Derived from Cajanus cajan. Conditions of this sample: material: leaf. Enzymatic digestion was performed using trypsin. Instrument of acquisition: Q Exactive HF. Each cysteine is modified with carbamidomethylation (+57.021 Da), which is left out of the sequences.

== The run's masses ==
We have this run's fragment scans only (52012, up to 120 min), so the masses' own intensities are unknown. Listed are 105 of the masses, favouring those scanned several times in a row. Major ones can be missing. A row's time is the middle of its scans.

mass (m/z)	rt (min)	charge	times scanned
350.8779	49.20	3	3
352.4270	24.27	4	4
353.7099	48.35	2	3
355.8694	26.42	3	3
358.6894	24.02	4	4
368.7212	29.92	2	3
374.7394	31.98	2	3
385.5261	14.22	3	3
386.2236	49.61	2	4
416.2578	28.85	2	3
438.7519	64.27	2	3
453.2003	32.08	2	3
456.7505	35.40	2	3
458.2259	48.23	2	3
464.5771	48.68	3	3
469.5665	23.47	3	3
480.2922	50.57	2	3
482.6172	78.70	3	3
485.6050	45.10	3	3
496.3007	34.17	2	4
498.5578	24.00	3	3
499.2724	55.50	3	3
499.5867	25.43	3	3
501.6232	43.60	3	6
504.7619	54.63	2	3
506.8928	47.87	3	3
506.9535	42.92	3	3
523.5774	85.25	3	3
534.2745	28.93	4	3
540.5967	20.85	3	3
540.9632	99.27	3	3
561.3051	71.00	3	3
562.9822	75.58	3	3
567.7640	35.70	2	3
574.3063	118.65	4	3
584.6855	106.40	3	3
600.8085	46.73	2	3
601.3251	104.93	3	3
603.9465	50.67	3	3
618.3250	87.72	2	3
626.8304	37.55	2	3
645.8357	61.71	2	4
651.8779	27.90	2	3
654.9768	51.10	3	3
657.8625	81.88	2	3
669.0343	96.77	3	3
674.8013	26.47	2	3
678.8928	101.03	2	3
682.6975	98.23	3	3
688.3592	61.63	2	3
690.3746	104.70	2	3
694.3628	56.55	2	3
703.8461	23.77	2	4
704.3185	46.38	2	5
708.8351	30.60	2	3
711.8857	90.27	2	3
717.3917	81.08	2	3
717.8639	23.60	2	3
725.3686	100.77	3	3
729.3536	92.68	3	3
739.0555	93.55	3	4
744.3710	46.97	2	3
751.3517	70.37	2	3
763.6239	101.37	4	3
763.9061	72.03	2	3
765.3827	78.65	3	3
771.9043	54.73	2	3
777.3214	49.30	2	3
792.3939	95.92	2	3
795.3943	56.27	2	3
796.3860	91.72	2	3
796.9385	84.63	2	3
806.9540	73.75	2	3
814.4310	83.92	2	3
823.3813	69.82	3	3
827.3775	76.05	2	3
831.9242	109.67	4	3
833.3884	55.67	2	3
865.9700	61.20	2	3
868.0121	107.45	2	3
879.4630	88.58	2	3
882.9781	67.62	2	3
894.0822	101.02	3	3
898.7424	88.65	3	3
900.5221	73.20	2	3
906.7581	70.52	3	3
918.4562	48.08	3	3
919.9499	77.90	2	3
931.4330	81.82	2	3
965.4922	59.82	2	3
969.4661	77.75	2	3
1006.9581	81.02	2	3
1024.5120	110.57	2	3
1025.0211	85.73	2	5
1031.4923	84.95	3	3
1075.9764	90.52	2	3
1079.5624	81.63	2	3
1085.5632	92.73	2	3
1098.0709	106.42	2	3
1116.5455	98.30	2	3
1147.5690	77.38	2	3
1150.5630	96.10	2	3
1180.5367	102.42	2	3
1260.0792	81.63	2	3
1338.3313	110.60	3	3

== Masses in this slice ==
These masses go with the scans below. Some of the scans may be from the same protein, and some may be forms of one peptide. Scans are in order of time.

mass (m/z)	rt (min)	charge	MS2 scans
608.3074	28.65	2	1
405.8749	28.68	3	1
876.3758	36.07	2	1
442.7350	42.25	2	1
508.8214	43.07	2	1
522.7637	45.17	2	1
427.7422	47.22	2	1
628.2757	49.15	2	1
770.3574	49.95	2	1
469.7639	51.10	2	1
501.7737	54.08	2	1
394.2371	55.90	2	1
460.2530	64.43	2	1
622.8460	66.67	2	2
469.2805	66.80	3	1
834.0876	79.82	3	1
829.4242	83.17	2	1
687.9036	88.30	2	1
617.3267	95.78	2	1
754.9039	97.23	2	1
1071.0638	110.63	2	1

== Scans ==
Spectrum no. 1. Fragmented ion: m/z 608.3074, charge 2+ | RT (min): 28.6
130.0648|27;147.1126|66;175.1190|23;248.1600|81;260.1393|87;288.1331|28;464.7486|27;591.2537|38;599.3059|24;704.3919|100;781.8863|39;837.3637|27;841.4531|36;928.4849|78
Labelled peaks: y_1 +K (147.1126), y_2 +T (248.1600), y_7 (704.3919), y_8 +H (841.4531), y_9 +S (928.4849), y_9^2 (464.7486), b_2 +TW (288.1331), b_8-18 (837.3637), a_2 (260.1393), p-18^2 (599.3059)
Top hit: TWSHGGQTLTK
Match confidence: 99%
Protein: ER membrane protein complex subunit 10 (KK1_018776, A0A151TAX9)

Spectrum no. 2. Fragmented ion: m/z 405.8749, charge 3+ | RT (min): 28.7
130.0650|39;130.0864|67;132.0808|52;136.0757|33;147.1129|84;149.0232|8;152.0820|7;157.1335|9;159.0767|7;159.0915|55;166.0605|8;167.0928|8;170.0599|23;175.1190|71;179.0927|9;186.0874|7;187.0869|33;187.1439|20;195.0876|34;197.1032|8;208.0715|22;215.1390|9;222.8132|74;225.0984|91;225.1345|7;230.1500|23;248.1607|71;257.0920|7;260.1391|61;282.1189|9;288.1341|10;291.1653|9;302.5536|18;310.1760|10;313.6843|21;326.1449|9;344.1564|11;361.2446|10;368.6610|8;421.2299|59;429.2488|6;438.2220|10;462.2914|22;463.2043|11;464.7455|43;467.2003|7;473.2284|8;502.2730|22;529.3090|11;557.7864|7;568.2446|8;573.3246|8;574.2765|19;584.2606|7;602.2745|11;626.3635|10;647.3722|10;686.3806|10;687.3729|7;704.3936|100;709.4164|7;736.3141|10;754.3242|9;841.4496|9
Same neutral mass as scan 1, at another charge and at about the same time. The peaks in common include that scan's b_2, y_1, y_2, y_7, y_8 and y_9^2.
Labelled peaks: y_1 +K (147.1129), y_2 +T (248.1607), y_3 +L (361.2446), y_4 +T (462.2914), y_6 +GQ (647.3722), y_7 +G (704.3936), y_8 +H (841.4496), y_8^2 (421.2299), y_9^2 +S (464.7455), y_10^2 +W (557.7864), b_2 +TW (288.1341), b_7 (754.3242), y_1-17 (130.0864), y_2-18 (230.1500), y_5-17 (573.3246), y_7-18 (686.3806), y_7-17 (687.3729), b_7-18 (736.3141), b_7-18^2 (368.6610), a_2 (260.1391), int. HG-28 (167.0928), int. GQ (186.0874), int. TL-28 (187.1439), int. HG (195.0876), int. SH-28 (197.1032), int. TL (215.1390), int. SH (225.0984), int. SHG (282.1189), int. GGQT (344.1564), imm(W) (159.0915)
Top hit: TWSHGGQTLTK
Match confidence: 99%
Protein: ER membrane protein complex subunit 10 (KK1_018776, A0A151TAX9)

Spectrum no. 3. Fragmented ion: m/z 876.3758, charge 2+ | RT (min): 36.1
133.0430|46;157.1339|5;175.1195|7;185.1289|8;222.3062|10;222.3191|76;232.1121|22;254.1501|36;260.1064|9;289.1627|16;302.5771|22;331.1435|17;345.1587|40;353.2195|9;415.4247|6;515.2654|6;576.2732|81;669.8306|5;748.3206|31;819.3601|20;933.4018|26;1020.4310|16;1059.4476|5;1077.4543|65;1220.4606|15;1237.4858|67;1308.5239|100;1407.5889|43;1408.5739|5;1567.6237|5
Labelled peaks: y_1 +R (175.1195), y_2 +N (289.1627), y_5 +GTE (576.2732), y_7 +GD (748.3206), y_10 +SNA (1020.4310), y_11 +G (1077.4543), y_12 +C (1237.4858), y_13 +A (1308.5239), y_14 +V (1407.5889), y_15 +C (1567.6237), b_2 +AL (185.1289), b_3 +C (345.1587), b_5 +VA (515.2654), b_9 (933.4018), y_11-18 (1059.4476), y_12-17 (1220.4606), a_2 (157.1339), int. CV-28 (232.1121), int. CV (260.1064), int. CVA (331.1435), imm(C(cam)) (133.0430)
Top hit: ALCVACGSNAGDGTENR
Match confidence: 99%
Protein: Uncharacterized protein (KK1_043422, A0A151QZ58)

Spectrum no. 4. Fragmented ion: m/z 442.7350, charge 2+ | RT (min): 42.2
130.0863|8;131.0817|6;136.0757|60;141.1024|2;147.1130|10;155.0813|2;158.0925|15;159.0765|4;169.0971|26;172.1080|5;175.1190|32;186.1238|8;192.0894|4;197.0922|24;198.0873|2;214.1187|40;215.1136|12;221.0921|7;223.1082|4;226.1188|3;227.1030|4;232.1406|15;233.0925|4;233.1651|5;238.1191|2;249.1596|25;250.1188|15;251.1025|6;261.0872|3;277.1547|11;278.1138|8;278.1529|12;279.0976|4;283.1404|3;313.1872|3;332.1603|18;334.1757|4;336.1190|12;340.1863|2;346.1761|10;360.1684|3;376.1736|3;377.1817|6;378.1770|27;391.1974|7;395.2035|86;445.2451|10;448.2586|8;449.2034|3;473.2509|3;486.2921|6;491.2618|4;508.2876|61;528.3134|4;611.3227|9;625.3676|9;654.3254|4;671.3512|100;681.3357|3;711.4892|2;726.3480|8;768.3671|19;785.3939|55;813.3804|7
Labelled peaks: y_1 +R (175.1190), y_2 +G (232.1406), y_3 +Y (395.2035), y_4 +I (508.2876), y_5 +Y (671.3512), y_6 +N (785.3939), b_2 +VN (214.1187), b_3 +Y (377.1817), y_1-17 (158.0925), y_2-17 (215.1136), y_3-17 (378.1770), y_4-17 (491.2618), y_5-17 (654.3254), y_6-17 (768.3671), b_2-17 (197.0922), a_2 (186.1238), int. YG (221.0921), int. YI-28 (249.1596), int. NY-28 (250.1188), int. YI (277.1547), int. NY (278.1138), int. IYG (334.1757), int. NYI (391.1974), imm(Y) (136.0757)
Top hit: VNYIYGR
Match confidence: 99%
Protein: FAD-binding domain-containing protein (KK1_049520, A0A151UEC4)

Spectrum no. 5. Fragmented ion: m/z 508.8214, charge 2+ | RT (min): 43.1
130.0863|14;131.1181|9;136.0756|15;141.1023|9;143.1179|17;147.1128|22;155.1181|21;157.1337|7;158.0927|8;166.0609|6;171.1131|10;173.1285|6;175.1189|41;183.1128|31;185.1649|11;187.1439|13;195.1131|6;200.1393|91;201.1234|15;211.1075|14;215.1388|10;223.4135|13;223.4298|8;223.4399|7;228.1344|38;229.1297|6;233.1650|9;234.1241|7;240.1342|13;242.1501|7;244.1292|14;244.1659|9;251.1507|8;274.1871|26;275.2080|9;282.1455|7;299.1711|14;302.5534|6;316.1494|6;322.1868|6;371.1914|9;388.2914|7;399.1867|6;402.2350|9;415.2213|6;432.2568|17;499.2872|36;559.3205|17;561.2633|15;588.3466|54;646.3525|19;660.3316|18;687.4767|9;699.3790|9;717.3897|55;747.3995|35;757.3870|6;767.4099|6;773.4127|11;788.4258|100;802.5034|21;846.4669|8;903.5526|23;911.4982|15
Labelled peaks: y_1 +K (147.1128), y_2 +K (275.2080), y_3 +L (388.2914), y_6 +SLV (687.4767), y_7 +D (802.5034), y_8 +T (903.5526), b_2 +IT (215.1388), y_1-17 (130.0863), b_4-18 (399.1867), a_2 (187.1439)
Top hit: ITDSLVLKK
Match confidence: 90%
Protein: FAD-binding domain-containing protein (KK1_049520, A0A151UEC4)

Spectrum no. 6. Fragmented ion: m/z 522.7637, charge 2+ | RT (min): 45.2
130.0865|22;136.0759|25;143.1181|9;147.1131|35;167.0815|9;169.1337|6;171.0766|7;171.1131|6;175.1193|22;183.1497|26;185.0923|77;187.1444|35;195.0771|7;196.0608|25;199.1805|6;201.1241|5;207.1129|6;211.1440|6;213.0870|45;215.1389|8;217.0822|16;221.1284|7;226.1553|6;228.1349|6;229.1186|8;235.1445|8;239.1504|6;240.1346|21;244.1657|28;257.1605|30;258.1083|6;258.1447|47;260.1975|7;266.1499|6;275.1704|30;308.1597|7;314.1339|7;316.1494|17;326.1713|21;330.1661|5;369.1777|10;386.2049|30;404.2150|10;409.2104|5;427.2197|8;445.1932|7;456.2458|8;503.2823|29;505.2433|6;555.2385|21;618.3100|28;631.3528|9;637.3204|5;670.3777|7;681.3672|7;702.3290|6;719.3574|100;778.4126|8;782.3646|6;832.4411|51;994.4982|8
Labelled peaks: y_1 +K (147.1131), y_2 +Q (275.1704), y_3 +E (404.2150), y_4 +V (503.2823), y_5 +D (618.3100), y_6 +T (719.3574), y_7 +L (832.4411), b_2 +DP (213.0870), b_3 +L (326.1713), b_4 +T (427.2197), y_1-17 (130.0865), y_2-18 (257.1605), y_2-17 (258.1447), y_3-18 (386.2049), y_6-17 (702.3290), y_8-18^2 (456.2458), b_2-18 (195.0771), b_3-18 (308.1597), b_4-18 (409.2104), a_2 (185.0923), int. PL-28 (183.1497), int. LT-28 (187.1444), int. VE-28 (201.1241), int. PL (211.1440), int. LT (215.1389), int. TD (217.0822), int. VE (229.1186), int. EQ (258.1083), int. TDV (316.1494), int. LTD (330.1661), int. TDVE (445.1932)
Top hit: DPLTDVEQK
Match confidence: 99%
Protein: ER membrane protein complex subunit 10 (KK1_018776, A0A151TAX9)

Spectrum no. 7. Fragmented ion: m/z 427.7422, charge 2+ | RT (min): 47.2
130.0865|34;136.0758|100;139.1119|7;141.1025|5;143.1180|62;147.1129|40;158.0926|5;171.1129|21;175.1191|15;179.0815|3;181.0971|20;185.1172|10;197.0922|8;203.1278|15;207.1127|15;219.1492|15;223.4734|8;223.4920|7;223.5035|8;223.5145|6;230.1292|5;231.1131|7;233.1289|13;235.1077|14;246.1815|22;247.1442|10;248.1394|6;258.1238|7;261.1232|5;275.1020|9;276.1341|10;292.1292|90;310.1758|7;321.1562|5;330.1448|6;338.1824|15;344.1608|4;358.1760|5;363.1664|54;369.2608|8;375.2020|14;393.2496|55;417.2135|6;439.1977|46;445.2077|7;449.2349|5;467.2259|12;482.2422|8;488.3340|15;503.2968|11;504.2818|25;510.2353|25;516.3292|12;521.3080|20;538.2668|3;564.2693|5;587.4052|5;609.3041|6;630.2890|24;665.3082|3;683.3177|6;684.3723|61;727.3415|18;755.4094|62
Labelled peaks: y_1 +K (147.1129), y_2 +V (246.1815), y_3 +F (393.2496), y_4 +Q (521.3080), y_5 +Y (684.3723), y_6 +A (755.4094), b_2 +VA (171.1129), b_5 +YQF (609.3041), y_1-17 (130.0865), y_4-18 (503.2968), y_4-17 (504.2818), b_4-17 (445.2077), a_2 (143.1180), int. AY-28 (207.1127), int. FV-28 (219.1492), int. AY (235.1077), int. FV (247.1442), int. QF-28 (248.1394), int. QF (276.1341), int. YQ (292.1292), int. AYQ (363.1664), int. QFV (375.2020), int. YQF (439.1977), int. AYQF (510.2353), int. YQFV (538.2668), imm(Y) (136.0758)
Top hit: VAYQFVK
Match confidence: 99%
Protein: Uncharacterized protein (KK1_043422, A0A151QZ58)

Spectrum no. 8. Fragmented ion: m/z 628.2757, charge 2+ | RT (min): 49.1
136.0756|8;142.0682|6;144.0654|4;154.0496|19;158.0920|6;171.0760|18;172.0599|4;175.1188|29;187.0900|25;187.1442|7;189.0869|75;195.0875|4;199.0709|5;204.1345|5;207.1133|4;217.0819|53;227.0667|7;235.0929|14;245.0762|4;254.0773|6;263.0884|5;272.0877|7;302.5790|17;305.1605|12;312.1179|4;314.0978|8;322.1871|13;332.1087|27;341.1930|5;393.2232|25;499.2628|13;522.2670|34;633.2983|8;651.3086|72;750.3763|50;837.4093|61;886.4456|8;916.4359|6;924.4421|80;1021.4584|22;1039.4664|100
Labelled peaks: y_1 +R (175.1188), y_2 +F (322.1871), y_3 +A (393.2232), y_4 +E (522.2670), y_5 +E (651.3086), y_6 +V (750.3763), y_7 +S (837.4093), y_8 +S (924.4421), y_9 +D (1039.4664), b_2 +SE (217.0819), b_3 +D (332.1087), y_1-17 (158.0920), y_2-17 (305.1605), y_5-18 (633.2983), y_9-18 (1021.4584), b_2-18 (199.0709), b_3-18 (314.0978), a_2 (189.0869), int. ED-18 (227.0667), int. ED (245.0762)
Top hit: SEDSSVEEAFR
Match confidence: 99%
Protein: FAD-binding domain-containing protein (KK1_049520, A0A151UEC4)

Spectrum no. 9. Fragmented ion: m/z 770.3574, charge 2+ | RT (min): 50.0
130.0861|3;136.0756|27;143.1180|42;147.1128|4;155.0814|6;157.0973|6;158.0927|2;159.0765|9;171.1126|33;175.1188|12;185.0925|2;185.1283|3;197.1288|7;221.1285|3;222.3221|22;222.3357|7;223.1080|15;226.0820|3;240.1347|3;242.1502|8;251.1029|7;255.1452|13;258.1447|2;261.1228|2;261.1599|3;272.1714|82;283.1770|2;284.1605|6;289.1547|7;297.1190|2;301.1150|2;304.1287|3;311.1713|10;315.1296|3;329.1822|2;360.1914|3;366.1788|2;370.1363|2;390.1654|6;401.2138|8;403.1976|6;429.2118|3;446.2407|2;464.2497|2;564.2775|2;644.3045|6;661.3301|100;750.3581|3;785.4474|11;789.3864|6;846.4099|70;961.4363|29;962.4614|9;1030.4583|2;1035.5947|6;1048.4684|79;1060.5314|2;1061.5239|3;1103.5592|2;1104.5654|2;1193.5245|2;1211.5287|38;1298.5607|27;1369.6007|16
Labelled peaks: y_1 +R (175.1188), y_2 +P (272.1714), y_3 +E (401.2138), y_4 +Y (564.2775), y_5 +P (661.3301), y_6 +Q (789.3864), y_7 +G (846.4099), y_8 +D (961.4363), y_9 +S (1048.4684), y_10 +Y (1211.5287), y_11 +S (1298.5607), y_12 +A (1369.6007), b_2 +GL (171.1126), b_3 +A (242.1502), b_4 +S (329.1822), y_1-17 (158.0927), y_2-17 (255.1452), y_5-17 (644.3045), y_9-18 (1030.4583), y_10-18 (1193.5245), b_4-18 (311.1713), a_2 (143.1180), int. AS (159.0765), int. LA (185.1283), int. SY-28 (223.1080), int. SY (251.1029), int. PY (261.1228), int. DGQ (301.1150), int. PYE (390.1654), imm(Y) (136.0756)
Top hit: GLASYSDGQPYEPR
Match confidence: 99%
Protein: FAD-binding domain-containing protein (KK1_049520, A0A151UEC4)

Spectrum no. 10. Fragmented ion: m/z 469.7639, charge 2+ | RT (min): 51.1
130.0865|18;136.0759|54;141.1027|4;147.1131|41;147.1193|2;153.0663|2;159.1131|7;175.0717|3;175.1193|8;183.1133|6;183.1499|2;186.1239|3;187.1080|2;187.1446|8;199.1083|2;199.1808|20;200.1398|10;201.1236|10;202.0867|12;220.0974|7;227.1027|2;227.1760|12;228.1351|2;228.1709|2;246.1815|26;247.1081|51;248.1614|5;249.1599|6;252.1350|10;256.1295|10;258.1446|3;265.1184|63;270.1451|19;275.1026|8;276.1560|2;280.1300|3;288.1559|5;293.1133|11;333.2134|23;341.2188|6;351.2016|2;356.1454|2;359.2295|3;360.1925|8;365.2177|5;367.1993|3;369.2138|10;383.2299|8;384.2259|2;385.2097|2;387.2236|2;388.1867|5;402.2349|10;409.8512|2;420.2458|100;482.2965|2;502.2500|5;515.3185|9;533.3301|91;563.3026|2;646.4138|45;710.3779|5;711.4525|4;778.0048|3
Labelled peaks: y_1 +K (147.1131), y_2 +V (246.1815), y_3 +S (333.2134), y_4 +S (420.2458), y_5 +I (533.3301), y_6 +I (646.4138), b_2 +EY (293.1133), y_1-17 (130.0865), y_2-18 (228.1709), y_4-18 (402.2349), y_5-18 (515.3185), b_2-18 (275.1026), b_3-18 (388.1867), a_2 (265.1184), int. SV-28 (159.1131), int. SS (175.0717), int. IS-18 (183.1133), int. SV (187.1080), int. II-28 (199.1808), int. IS (201.1236), int. II (227.1760), int. ISS-18 (270.1451), int. ISS (288.1559), int. ISSV (387.2236), imm(Y) (136.0759)
Top hit: EYIISSVK
Match confidence: 99%
Protein: ER membrane protein complex subunit 10 (KK1_018776, A0A151TAX9)

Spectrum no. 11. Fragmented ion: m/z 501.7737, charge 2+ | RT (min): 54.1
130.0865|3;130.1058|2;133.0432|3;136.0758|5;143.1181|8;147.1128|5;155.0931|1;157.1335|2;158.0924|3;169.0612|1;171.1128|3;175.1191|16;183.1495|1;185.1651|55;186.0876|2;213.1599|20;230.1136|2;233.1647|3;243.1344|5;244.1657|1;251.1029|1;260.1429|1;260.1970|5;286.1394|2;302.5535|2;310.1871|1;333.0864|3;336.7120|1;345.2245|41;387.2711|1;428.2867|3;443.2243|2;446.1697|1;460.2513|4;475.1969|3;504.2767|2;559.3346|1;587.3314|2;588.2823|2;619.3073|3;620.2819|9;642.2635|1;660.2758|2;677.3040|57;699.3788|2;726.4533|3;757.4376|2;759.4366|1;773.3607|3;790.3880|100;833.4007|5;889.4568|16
Labelled peaks: y_1 +R (175.1191), y_3 +GI (345.2245), y_4 +D (460.2513), y_5 +C (620.2819), y_6 +G (677.3040), y_7 +I (790.3880), y_8 +V (889.4568), b_2 +IV (213.1599), y_1-17 (158.0924), y_4-17 (443.2243), y_6-17 (660.2758), y_7-17 (773.3607), a_2 (185.1651), int. IG-28 (143.1181), int. IG (171.1128), int. DGI (286.1394), int. GCD (333.0864), int. IGCD (446.1697), imm(C(cam)) (133.0432)
Top hit: IVIGCDGIR
Match confidence: 99%
Protein: FAD-binding domain-containing protein (KK1_049520, A0A151UEC4)

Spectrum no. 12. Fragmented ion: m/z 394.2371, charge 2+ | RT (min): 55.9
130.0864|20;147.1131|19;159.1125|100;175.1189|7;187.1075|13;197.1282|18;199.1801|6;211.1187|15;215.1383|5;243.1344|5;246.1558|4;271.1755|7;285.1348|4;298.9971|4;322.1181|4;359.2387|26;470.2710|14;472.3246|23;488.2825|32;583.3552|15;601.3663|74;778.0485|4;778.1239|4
Labelled peaks: y_1 +R (175.1189), y_2 +A (246.1558), y_3 +I (359.2387), y_4 +E (488.2825), y_5 +I (601.3663), b_2 +SV (187.1075), y_4-18 (470.2710), y_5-18 (583.3552), a_2 (159.1125), int. IE-28 (215.1383), int. IE (243.1344)
Top hit: SVIEIAR
Match confidence: 95%
Other possibilities: SVEIARL (5%)
The fragments do not clearly separate these candidates.
Protein: Branched-chain-amino-acid aminotransferase (KK1_009579, A0A151TTH1)

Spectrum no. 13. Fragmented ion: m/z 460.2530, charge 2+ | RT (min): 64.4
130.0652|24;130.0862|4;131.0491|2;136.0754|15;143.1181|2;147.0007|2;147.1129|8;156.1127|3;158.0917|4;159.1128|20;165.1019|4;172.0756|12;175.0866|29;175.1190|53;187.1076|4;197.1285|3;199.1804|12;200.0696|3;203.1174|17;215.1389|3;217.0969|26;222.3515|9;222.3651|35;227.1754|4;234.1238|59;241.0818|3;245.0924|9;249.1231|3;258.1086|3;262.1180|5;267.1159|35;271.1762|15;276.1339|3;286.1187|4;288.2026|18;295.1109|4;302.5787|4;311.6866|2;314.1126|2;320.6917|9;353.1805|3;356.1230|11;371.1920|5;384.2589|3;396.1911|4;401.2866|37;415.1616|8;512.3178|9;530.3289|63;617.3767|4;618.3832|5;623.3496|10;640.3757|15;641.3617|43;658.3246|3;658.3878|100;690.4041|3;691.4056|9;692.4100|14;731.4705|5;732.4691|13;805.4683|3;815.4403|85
Labelled peaks: y_1 +R (175.1190), y_2 +L (288.2026), y_3 +L (401.2866), y_4 +E (530.3289), y_5 +Q (658.3878), b_2 +NF (262.1180), y_1-17 (158.0917), y_2-17 (271.1762), y_3-17 (384.2589), y_4-18 (512.3178), y_5-18 (640.3757), y_5-17 (641.3617), y_5-18^2 (320.6917), b_2-17 (245.0924), a_2 (234.1238), int. LL-28 (199.1804), int. LL (227.1754), int. QE (258.1086), int. FQ (276.1339), int. QEL-18 (353.1805), int. QEL (371.1920)
Top hit: NFQELLR
Match confidence: 99%
Protein: ER membrane protein complex subunit 10 (KK1_018776, A0A151TAX9)

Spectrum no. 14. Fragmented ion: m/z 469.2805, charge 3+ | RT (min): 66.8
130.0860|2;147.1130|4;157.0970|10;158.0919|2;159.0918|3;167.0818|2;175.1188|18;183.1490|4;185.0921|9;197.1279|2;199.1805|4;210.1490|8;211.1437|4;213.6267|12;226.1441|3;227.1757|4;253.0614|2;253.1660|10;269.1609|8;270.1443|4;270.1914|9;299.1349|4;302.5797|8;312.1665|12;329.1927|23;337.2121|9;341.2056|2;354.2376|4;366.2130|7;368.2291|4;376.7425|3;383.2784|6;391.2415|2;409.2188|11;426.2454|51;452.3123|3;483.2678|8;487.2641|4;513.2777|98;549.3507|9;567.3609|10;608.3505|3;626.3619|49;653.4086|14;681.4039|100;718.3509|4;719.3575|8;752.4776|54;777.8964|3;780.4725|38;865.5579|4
Labelled peaks: y_1 +R (175.1188), y_3 +PG (329.1927), y_4 +P (426.2454), y_4^2 (213.6267), y_5 +S (513.2777), y_6 +L (626.3619), b_2 +IR (270.1914), b_3 +L (383.2784), b_5 +PS (567.3609), b_6 +N (681.4039), b_6^2 (341.2056), b_7 +V (780.4725), y_1-17 (158.0919), y_3-17 (312.1665), y_4-17 (409.2188), y_6-18 (608.3505), b_2-17 (253.1660), b_5-18 (549.3507), a_6 (653.4086), a_7 (752.4776), int. PS-28 (157.0970), int. PS-18 (167.0818), int. LP-28 (183.1490), int. PS (185.0921), int. LP (211.1437), int. PSN (299.1349)
Top hit: IRLPSNVLSPPGR
Match confidence: 99%
Protein: ER membrane protein complex subunit 10 (KK1_018776, A0A151TAX9)

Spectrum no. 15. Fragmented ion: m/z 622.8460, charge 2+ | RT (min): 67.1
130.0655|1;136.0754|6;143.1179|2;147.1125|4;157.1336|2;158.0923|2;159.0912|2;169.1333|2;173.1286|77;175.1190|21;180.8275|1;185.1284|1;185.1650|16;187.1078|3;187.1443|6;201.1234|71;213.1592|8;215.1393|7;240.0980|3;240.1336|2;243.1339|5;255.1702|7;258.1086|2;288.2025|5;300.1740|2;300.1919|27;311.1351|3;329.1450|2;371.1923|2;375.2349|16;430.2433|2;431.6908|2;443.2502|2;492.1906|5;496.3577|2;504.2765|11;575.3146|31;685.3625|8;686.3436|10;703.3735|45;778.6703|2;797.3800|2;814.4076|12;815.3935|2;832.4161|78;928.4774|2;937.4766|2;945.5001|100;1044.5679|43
Labelled peaks: y_1 +R (175.1190), y_2 +L (288.2025), y_3 +S (375.2349), y_4 +E (504.2765), y_5 +A (575.3146), y_6 +Q (703.3735), y_7 +E (832.4161), y_8 +L (945.5001), y_9 +V (1044.5679), b_2 +SL (201.1234), b_3 +V (300.1919), y_1-17 (158.0923), y_6-18 (685.3625), y_6-17 (686.3436), y_7-18 (814.4076), y_7-17 (815.3935), y_8-17 (928.4774), a_2 (173.1286), int. LV-28 (185.1650), int. LV (213.1592), int. LE-28 (215.1393), int. EQ-18 (240.0980), int. LE (243.1339), int. EQ (258.1086), int. EQA-18 (311.1351), int. EQA (329.1450), int. LEQ (371.1923)
Top hit: SLVLEQAESLR
Match confidence: 99%
Protein: FAD-binding domain-containing protein (KK1_049520, A0A151UEC4)

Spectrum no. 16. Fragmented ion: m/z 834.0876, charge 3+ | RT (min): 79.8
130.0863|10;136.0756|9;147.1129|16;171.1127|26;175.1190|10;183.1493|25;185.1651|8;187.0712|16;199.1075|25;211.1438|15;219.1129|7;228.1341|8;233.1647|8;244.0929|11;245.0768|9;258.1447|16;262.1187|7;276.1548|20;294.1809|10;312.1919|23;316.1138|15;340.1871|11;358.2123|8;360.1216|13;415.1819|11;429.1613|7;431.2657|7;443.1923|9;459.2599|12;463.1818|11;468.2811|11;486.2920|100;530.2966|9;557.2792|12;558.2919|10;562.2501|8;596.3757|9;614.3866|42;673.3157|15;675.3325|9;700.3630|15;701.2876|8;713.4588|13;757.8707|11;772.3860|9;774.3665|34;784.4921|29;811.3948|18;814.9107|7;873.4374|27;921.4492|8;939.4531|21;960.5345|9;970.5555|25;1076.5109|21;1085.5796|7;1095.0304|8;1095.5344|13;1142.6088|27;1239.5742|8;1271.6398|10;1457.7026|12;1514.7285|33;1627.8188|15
Labelled peaks: y_1 +K (147.1129), y_2 +E (276.1548), y_4 +PI (486.2920), y_5 +K (614.3866), y_6 +V (713.4588), y_7 +A (784.4921), y_9 +GE (970.5555), y_10 +D (1085.5796), y_11 +G (1142.6088), y_12 +E (1271.6398), y_14 +GE (1457.7026), y_15 +G (1514.7285), y_15^2 (757.8707), y_16 +L (1627.8188), y_18^2 +DV (921.4492), y_21^2 +FAE (1095.0304), b_2 +TP (199.1075), b_3 +I (312.1919), b_4 +F (459.2599), b_5 +A (530.2966), b_7 +ED (774.3665), b_8 +V (873.4374), y_1-17 (130.0863), y_2-18 (258.1447), y_4-18 (468.2811), y_5-18 (596.3757), b_3-18 (294.1809), a_2 (171.1127), a_4 (431.2657), int. PI-28 (183.1493), int. GE (187.0712), int. PI (211.1438), int. FA (219.1129), int. LGG (228.1341), int. GGE (244.0929), int. ED (245.0768), int. AED (316.1138), int. PIE (340.1871), int. PIF (358.2123), int. AEDV (415.1819), int. FAED (463.1818), int. PIFAE (558.2919), int. PIFAED (673.3157), y_21^2+i (1095.5344)
Top hit: TPIFAEDVLGGEEGDGEAVKPIEK
Match confidence: 99%
Protein: ER membrane protein complex subunit 10 (KK1_018776, A0A151TAX9)

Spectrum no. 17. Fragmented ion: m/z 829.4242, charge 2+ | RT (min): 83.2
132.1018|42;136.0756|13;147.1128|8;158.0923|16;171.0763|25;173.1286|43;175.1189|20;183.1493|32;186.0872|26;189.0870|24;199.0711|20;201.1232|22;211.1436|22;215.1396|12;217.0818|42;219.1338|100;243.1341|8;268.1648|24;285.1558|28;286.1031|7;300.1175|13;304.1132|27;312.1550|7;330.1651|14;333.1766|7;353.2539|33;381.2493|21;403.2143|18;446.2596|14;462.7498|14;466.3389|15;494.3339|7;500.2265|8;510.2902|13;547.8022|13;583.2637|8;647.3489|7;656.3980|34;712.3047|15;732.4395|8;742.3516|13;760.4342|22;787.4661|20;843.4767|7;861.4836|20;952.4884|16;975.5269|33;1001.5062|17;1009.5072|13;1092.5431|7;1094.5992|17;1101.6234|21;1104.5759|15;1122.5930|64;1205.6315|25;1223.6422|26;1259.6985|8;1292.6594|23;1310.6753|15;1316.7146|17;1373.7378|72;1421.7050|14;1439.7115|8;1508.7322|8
Labelled peaks: y_1 +I (132.1018), y_2 +S (219.1338), b_3 +LGP (268.1648), b_4 +L (381.2493), b_5 +L (494.3339), b_7 +EH (760.4342), b_8 +T (861.4836), b_9 +N (975.5269), b_10 +F (1122.5930), b_11 +T (1223.6422), b_12 +S (1310.6753), b_13 +E (1439.7115), y_2-18 (201.1232), y_3-18 (330.1651), b_8-18 (843.4767), b_10-18 (1104.5759), b_11-18 (1205.6315), b_12-18 (1292.6594), b_13-18 (1421.7050), b_14-18 (1508.7322), a_4 (353.2539), a_5 (466.3389), a_7 (732.4395), a_10 (1094.5992), int. SES-18 (286.1031), int. SES (304.1132), int. HTNF (500.2265)
Top hit: LGPLLEHTNFTSESI
Match confidence: 99%
Protein: FAD-binding domain-containing protein (KK1_049520, A0A151UEC4)

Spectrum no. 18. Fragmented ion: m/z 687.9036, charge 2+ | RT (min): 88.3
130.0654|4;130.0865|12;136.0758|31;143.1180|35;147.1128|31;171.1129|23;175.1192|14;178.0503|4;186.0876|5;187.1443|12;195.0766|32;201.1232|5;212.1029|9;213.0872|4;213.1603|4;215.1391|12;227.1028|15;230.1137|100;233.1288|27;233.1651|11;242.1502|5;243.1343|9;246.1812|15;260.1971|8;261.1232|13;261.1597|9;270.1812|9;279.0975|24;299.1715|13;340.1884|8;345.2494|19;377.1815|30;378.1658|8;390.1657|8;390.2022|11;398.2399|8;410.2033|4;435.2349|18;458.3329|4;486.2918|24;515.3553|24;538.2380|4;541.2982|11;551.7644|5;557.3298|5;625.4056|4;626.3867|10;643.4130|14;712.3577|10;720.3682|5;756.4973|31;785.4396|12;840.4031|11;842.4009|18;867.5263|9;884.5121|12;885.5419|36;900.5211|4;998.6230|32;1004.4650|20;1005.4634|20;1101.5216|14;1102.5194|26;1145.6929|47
Labelled peaks: y_1 +K (147.1128), y_2 +V (246.1812), y_3 +V (345.2494), y_4 +I (458.3329), y_5 +G (515.3553), y_6 +Q (643.4130), y_7 +I (756.4973), y_8 +E (885.5419), y_9 +L (998.6230), y_10 +F (1145.6929), b_2 +TQ (230.1137), b_3 +F (377.1815), y_1-17 (130.0865), y_6-17 (626.3867), y_8-18 (867.5263), b_2-18 (212.1029), b_2-17 (213.0872), int. GI-28 (143.1180), int. GI (171.1129), int. QG (186.0876), int. IV (213.1603), int. LE-28 (215.1391), int. FL-28 (233.1651), int. IQ (242.1502), int. LE (243.1343), int. FL (261.1597), int. GIV (270.1812), int. IQG (299.1715), int. FLE (390.2022), int. QGIV (398.2399)
Top hit: TQFLEIQGIVVK
Match confidence: 99%
Protein: FAD-binding domain-containing protein (KK1_049520, A0A151UEC4)

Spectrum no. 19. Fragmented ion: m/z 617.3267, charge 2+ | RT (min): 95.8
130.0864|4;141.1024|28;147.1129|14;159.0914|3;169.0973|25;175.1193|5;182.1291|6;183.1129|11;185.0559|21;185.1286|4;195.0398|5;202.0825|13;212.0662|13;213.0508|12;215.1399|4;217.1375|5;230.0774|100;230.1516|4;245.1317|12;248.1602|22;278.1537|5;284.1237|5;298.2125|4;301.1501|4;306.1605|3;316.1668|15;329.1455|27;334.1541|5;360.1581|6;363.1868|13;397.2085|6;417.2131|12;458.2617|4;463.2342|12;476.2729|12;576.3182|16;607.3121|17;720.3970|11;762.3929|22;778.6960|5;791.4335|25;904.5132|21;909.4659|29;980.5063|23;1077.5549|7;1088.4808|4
Labelled peaks: y_1 +K (147.1129), y_2 +M (278.1537), y_4 +NA (463.2342), y_5 +L (576.3182), y_6 +W (762.3929), y_7 +F (909.4659), y_8 +A (980.5063), y_9 +P (1077.5549), y_1-17 (130.0864), int. PAF (316.1668), imm(W) (159.0914)
Top hit: GVPAFWLNAMK
Match confidence: 99%
Protein: Nucleosome assembly protein C364.06 family (KK1_003825, A0A151SRW1)

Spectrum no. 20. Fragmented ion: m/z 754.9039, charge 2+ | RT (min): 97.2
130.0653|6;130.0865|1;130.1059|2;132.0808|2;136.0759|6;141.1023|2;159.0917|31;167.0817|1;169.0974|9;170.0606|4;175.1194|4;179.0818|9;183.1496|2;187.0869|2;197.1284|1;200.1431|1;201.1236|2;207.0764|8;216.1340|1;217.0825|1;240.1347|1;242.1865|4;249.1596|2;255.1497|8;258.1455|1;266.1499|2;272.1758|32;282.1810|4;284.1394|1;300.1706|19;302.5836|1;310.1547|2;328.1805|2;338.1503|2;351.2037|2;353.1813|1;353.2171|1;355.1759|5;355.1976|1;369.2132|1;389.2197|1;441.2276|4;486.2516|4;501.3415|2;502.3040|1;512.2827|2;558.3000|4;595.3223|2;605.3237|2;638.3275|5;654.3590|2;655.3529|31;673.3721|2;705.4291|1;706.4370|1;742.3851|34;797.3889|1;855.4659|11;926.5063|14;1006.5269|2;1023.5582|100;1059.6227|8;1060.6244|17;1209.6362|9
Labelled peaks: y_1 +R (175.1194), y_6 (558.3000), y_7 +P (655.3529), y_7^2 (328.1805), y_8 +S (742.3851), y_9 +I (855.4659), y_10 +A (926.5063), y_11 +P (1023.5582), y_11^2 (512.2827), y_12 +W (1209.6362), y_12^2 (605.3237), b_2 +WL (300.1706), b_3 +W (486.2516), y_7-17 (638.3275), y_11-17 (1006.5269), a_2 (272.1758), int. PA-28 (141.1023), int. PA (169.0974), int. IS (201.1236), int. PPA (266.1499), int. PAI (282.1810), int. WP (284.1394), int. SPPA (353.1813), int. WPA (355.1759), int. PAIS (369.2132), imm(W) (159.0917)
Top hit: WLWPAISPPASAGR
Match confidence: 99%
Protein: FAD-binding domain-containing protein (KK1_049520, A0A151UEC4)

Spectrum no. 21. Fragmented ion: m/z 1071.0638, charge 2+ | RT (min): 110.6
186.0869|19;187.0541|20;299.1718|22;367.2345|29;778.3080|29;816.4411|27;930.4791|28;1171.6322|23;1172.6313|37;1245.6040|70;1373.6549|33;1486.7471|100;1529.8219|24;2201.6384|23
Labelled peaks: y_7 (816.4411), y_8 +N (930.4791), y_10 +WE (1245.6040), y_11 +Q (1373.6549), y_12 +L (1486.7471), b_2 +AN (186.0869), b_3 +L (299.1718)
Top hit: ANLVGSILQWENPVVCSVR
Match confidence: 90%
Protein: FAD-binding domain-containing protein (KK1_049520, A0A151UEC4)

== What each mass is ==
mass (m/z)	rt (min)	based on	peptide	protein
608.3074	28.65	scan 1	TWSHGGQTLTK	ER membrane protein complex subunit 10 (A0A151TAX9)
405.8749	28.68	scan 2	TWSHGGQTLTK	ER membrane protein complex subunit 10 (A0A151TAX9)
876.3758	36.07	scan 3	ALCVACGSNAGDGTENR	Uncharacterized protein (A0A151QZ58)
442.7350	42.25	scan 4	VNYIYGR	FAD-binding domain-containing protein (A0A151UEC4)
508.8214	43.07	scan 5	ITDSLVLKK	FAD-binding domain-containing protein (A0A151UEC4)
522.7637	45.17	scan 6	DPLTDVEQK	ER membrane protein complex subunit 10 (A0A151TAX9)
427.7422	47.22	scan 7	VAYQFVK	Uncharacterized protein (A0A151QZ58)
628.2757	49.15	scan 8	SEDSSVEEAFR	FAD-binding domain-containing protein (A0A151UEC4)
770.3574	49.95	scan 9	GLASYSDGQPYEPR	FAD-binding domain-containing protein (A0A151UEC4)
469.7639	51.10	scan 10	EYIISSVK	ER membrane protein complex subunit 10 (A0A151TAX9)
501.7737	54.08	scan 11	IVIGCDGIR	FAD-binding domain-containing protein (A0A151UEC4)
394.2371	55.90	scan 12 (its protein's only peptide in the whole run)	SVIEIAR	Branched-chain-amino-acid aminotransferase (A0A151TTH1) (rests on one peptide)
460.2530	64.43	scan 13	NFQELLR	ER membrane protein complex subunit 10 (A0A151TAX9)
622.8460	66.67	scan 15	SLVLEQAESLR	FAD-binding domain-containing protein (A0A151UEC4)
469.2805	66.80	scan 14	IRLPSNVLSPPGR	ER membrane protein complex subunit 10 (A0A151TAX9)
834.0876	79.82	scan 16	TPIFAEDVLGGEEGDGEAVKPIEK	ER membrane protein complex subunit 10 (A0A151TAX9)
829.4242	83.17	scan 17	LGPLLEHTNFTSESI	FAD-binding domain-containing protein (A0A151UEC4)
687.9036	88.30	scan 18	TQFLEIQGIVVK	FAD-binding domain-containing protein (A0A151UEC4)
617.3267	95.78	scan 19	GVPAFWLNAMK	Nucleosome assembly protein C364.06 family (A0A151SRW1)
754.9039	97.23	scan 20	WLWPAISPPASAGR	FAD-binding domain-containing protein (A0A151UEC4)
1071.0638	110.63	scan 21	ANLVGSILQWENPVVCSVR	FAD-binding domain-containing protein (A0A151UEC4)

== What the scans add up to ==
- Scans 1, 2, 6, 10, 13, 14 and 16: 6 peptides of ER membrane protein complex subunit 10 (KK1_018776, A0A151TAX9). These scans cover residues 97-107, 113-128, 135-155 and 217-240 of its 300 residues.
- Scans 3 and 7: 2 peptides of Uncharacterized protein (KK1_043422, A0A151QZ58). These scans cover residues 191-197 and 238-254 of its 482 residues.
- Scans 4, 5, 8, 9, 11, 15, 17, 18, 20 and 21: 10 peptides of FAD-binding domain-containing protein (KK1_049520, A0A151UEC4). These scans cover residues 84-94, 121-132, 205-213, 235-255, 284-292, 326-339, 378-388, 405-423 and 434-448 of its 448 residues.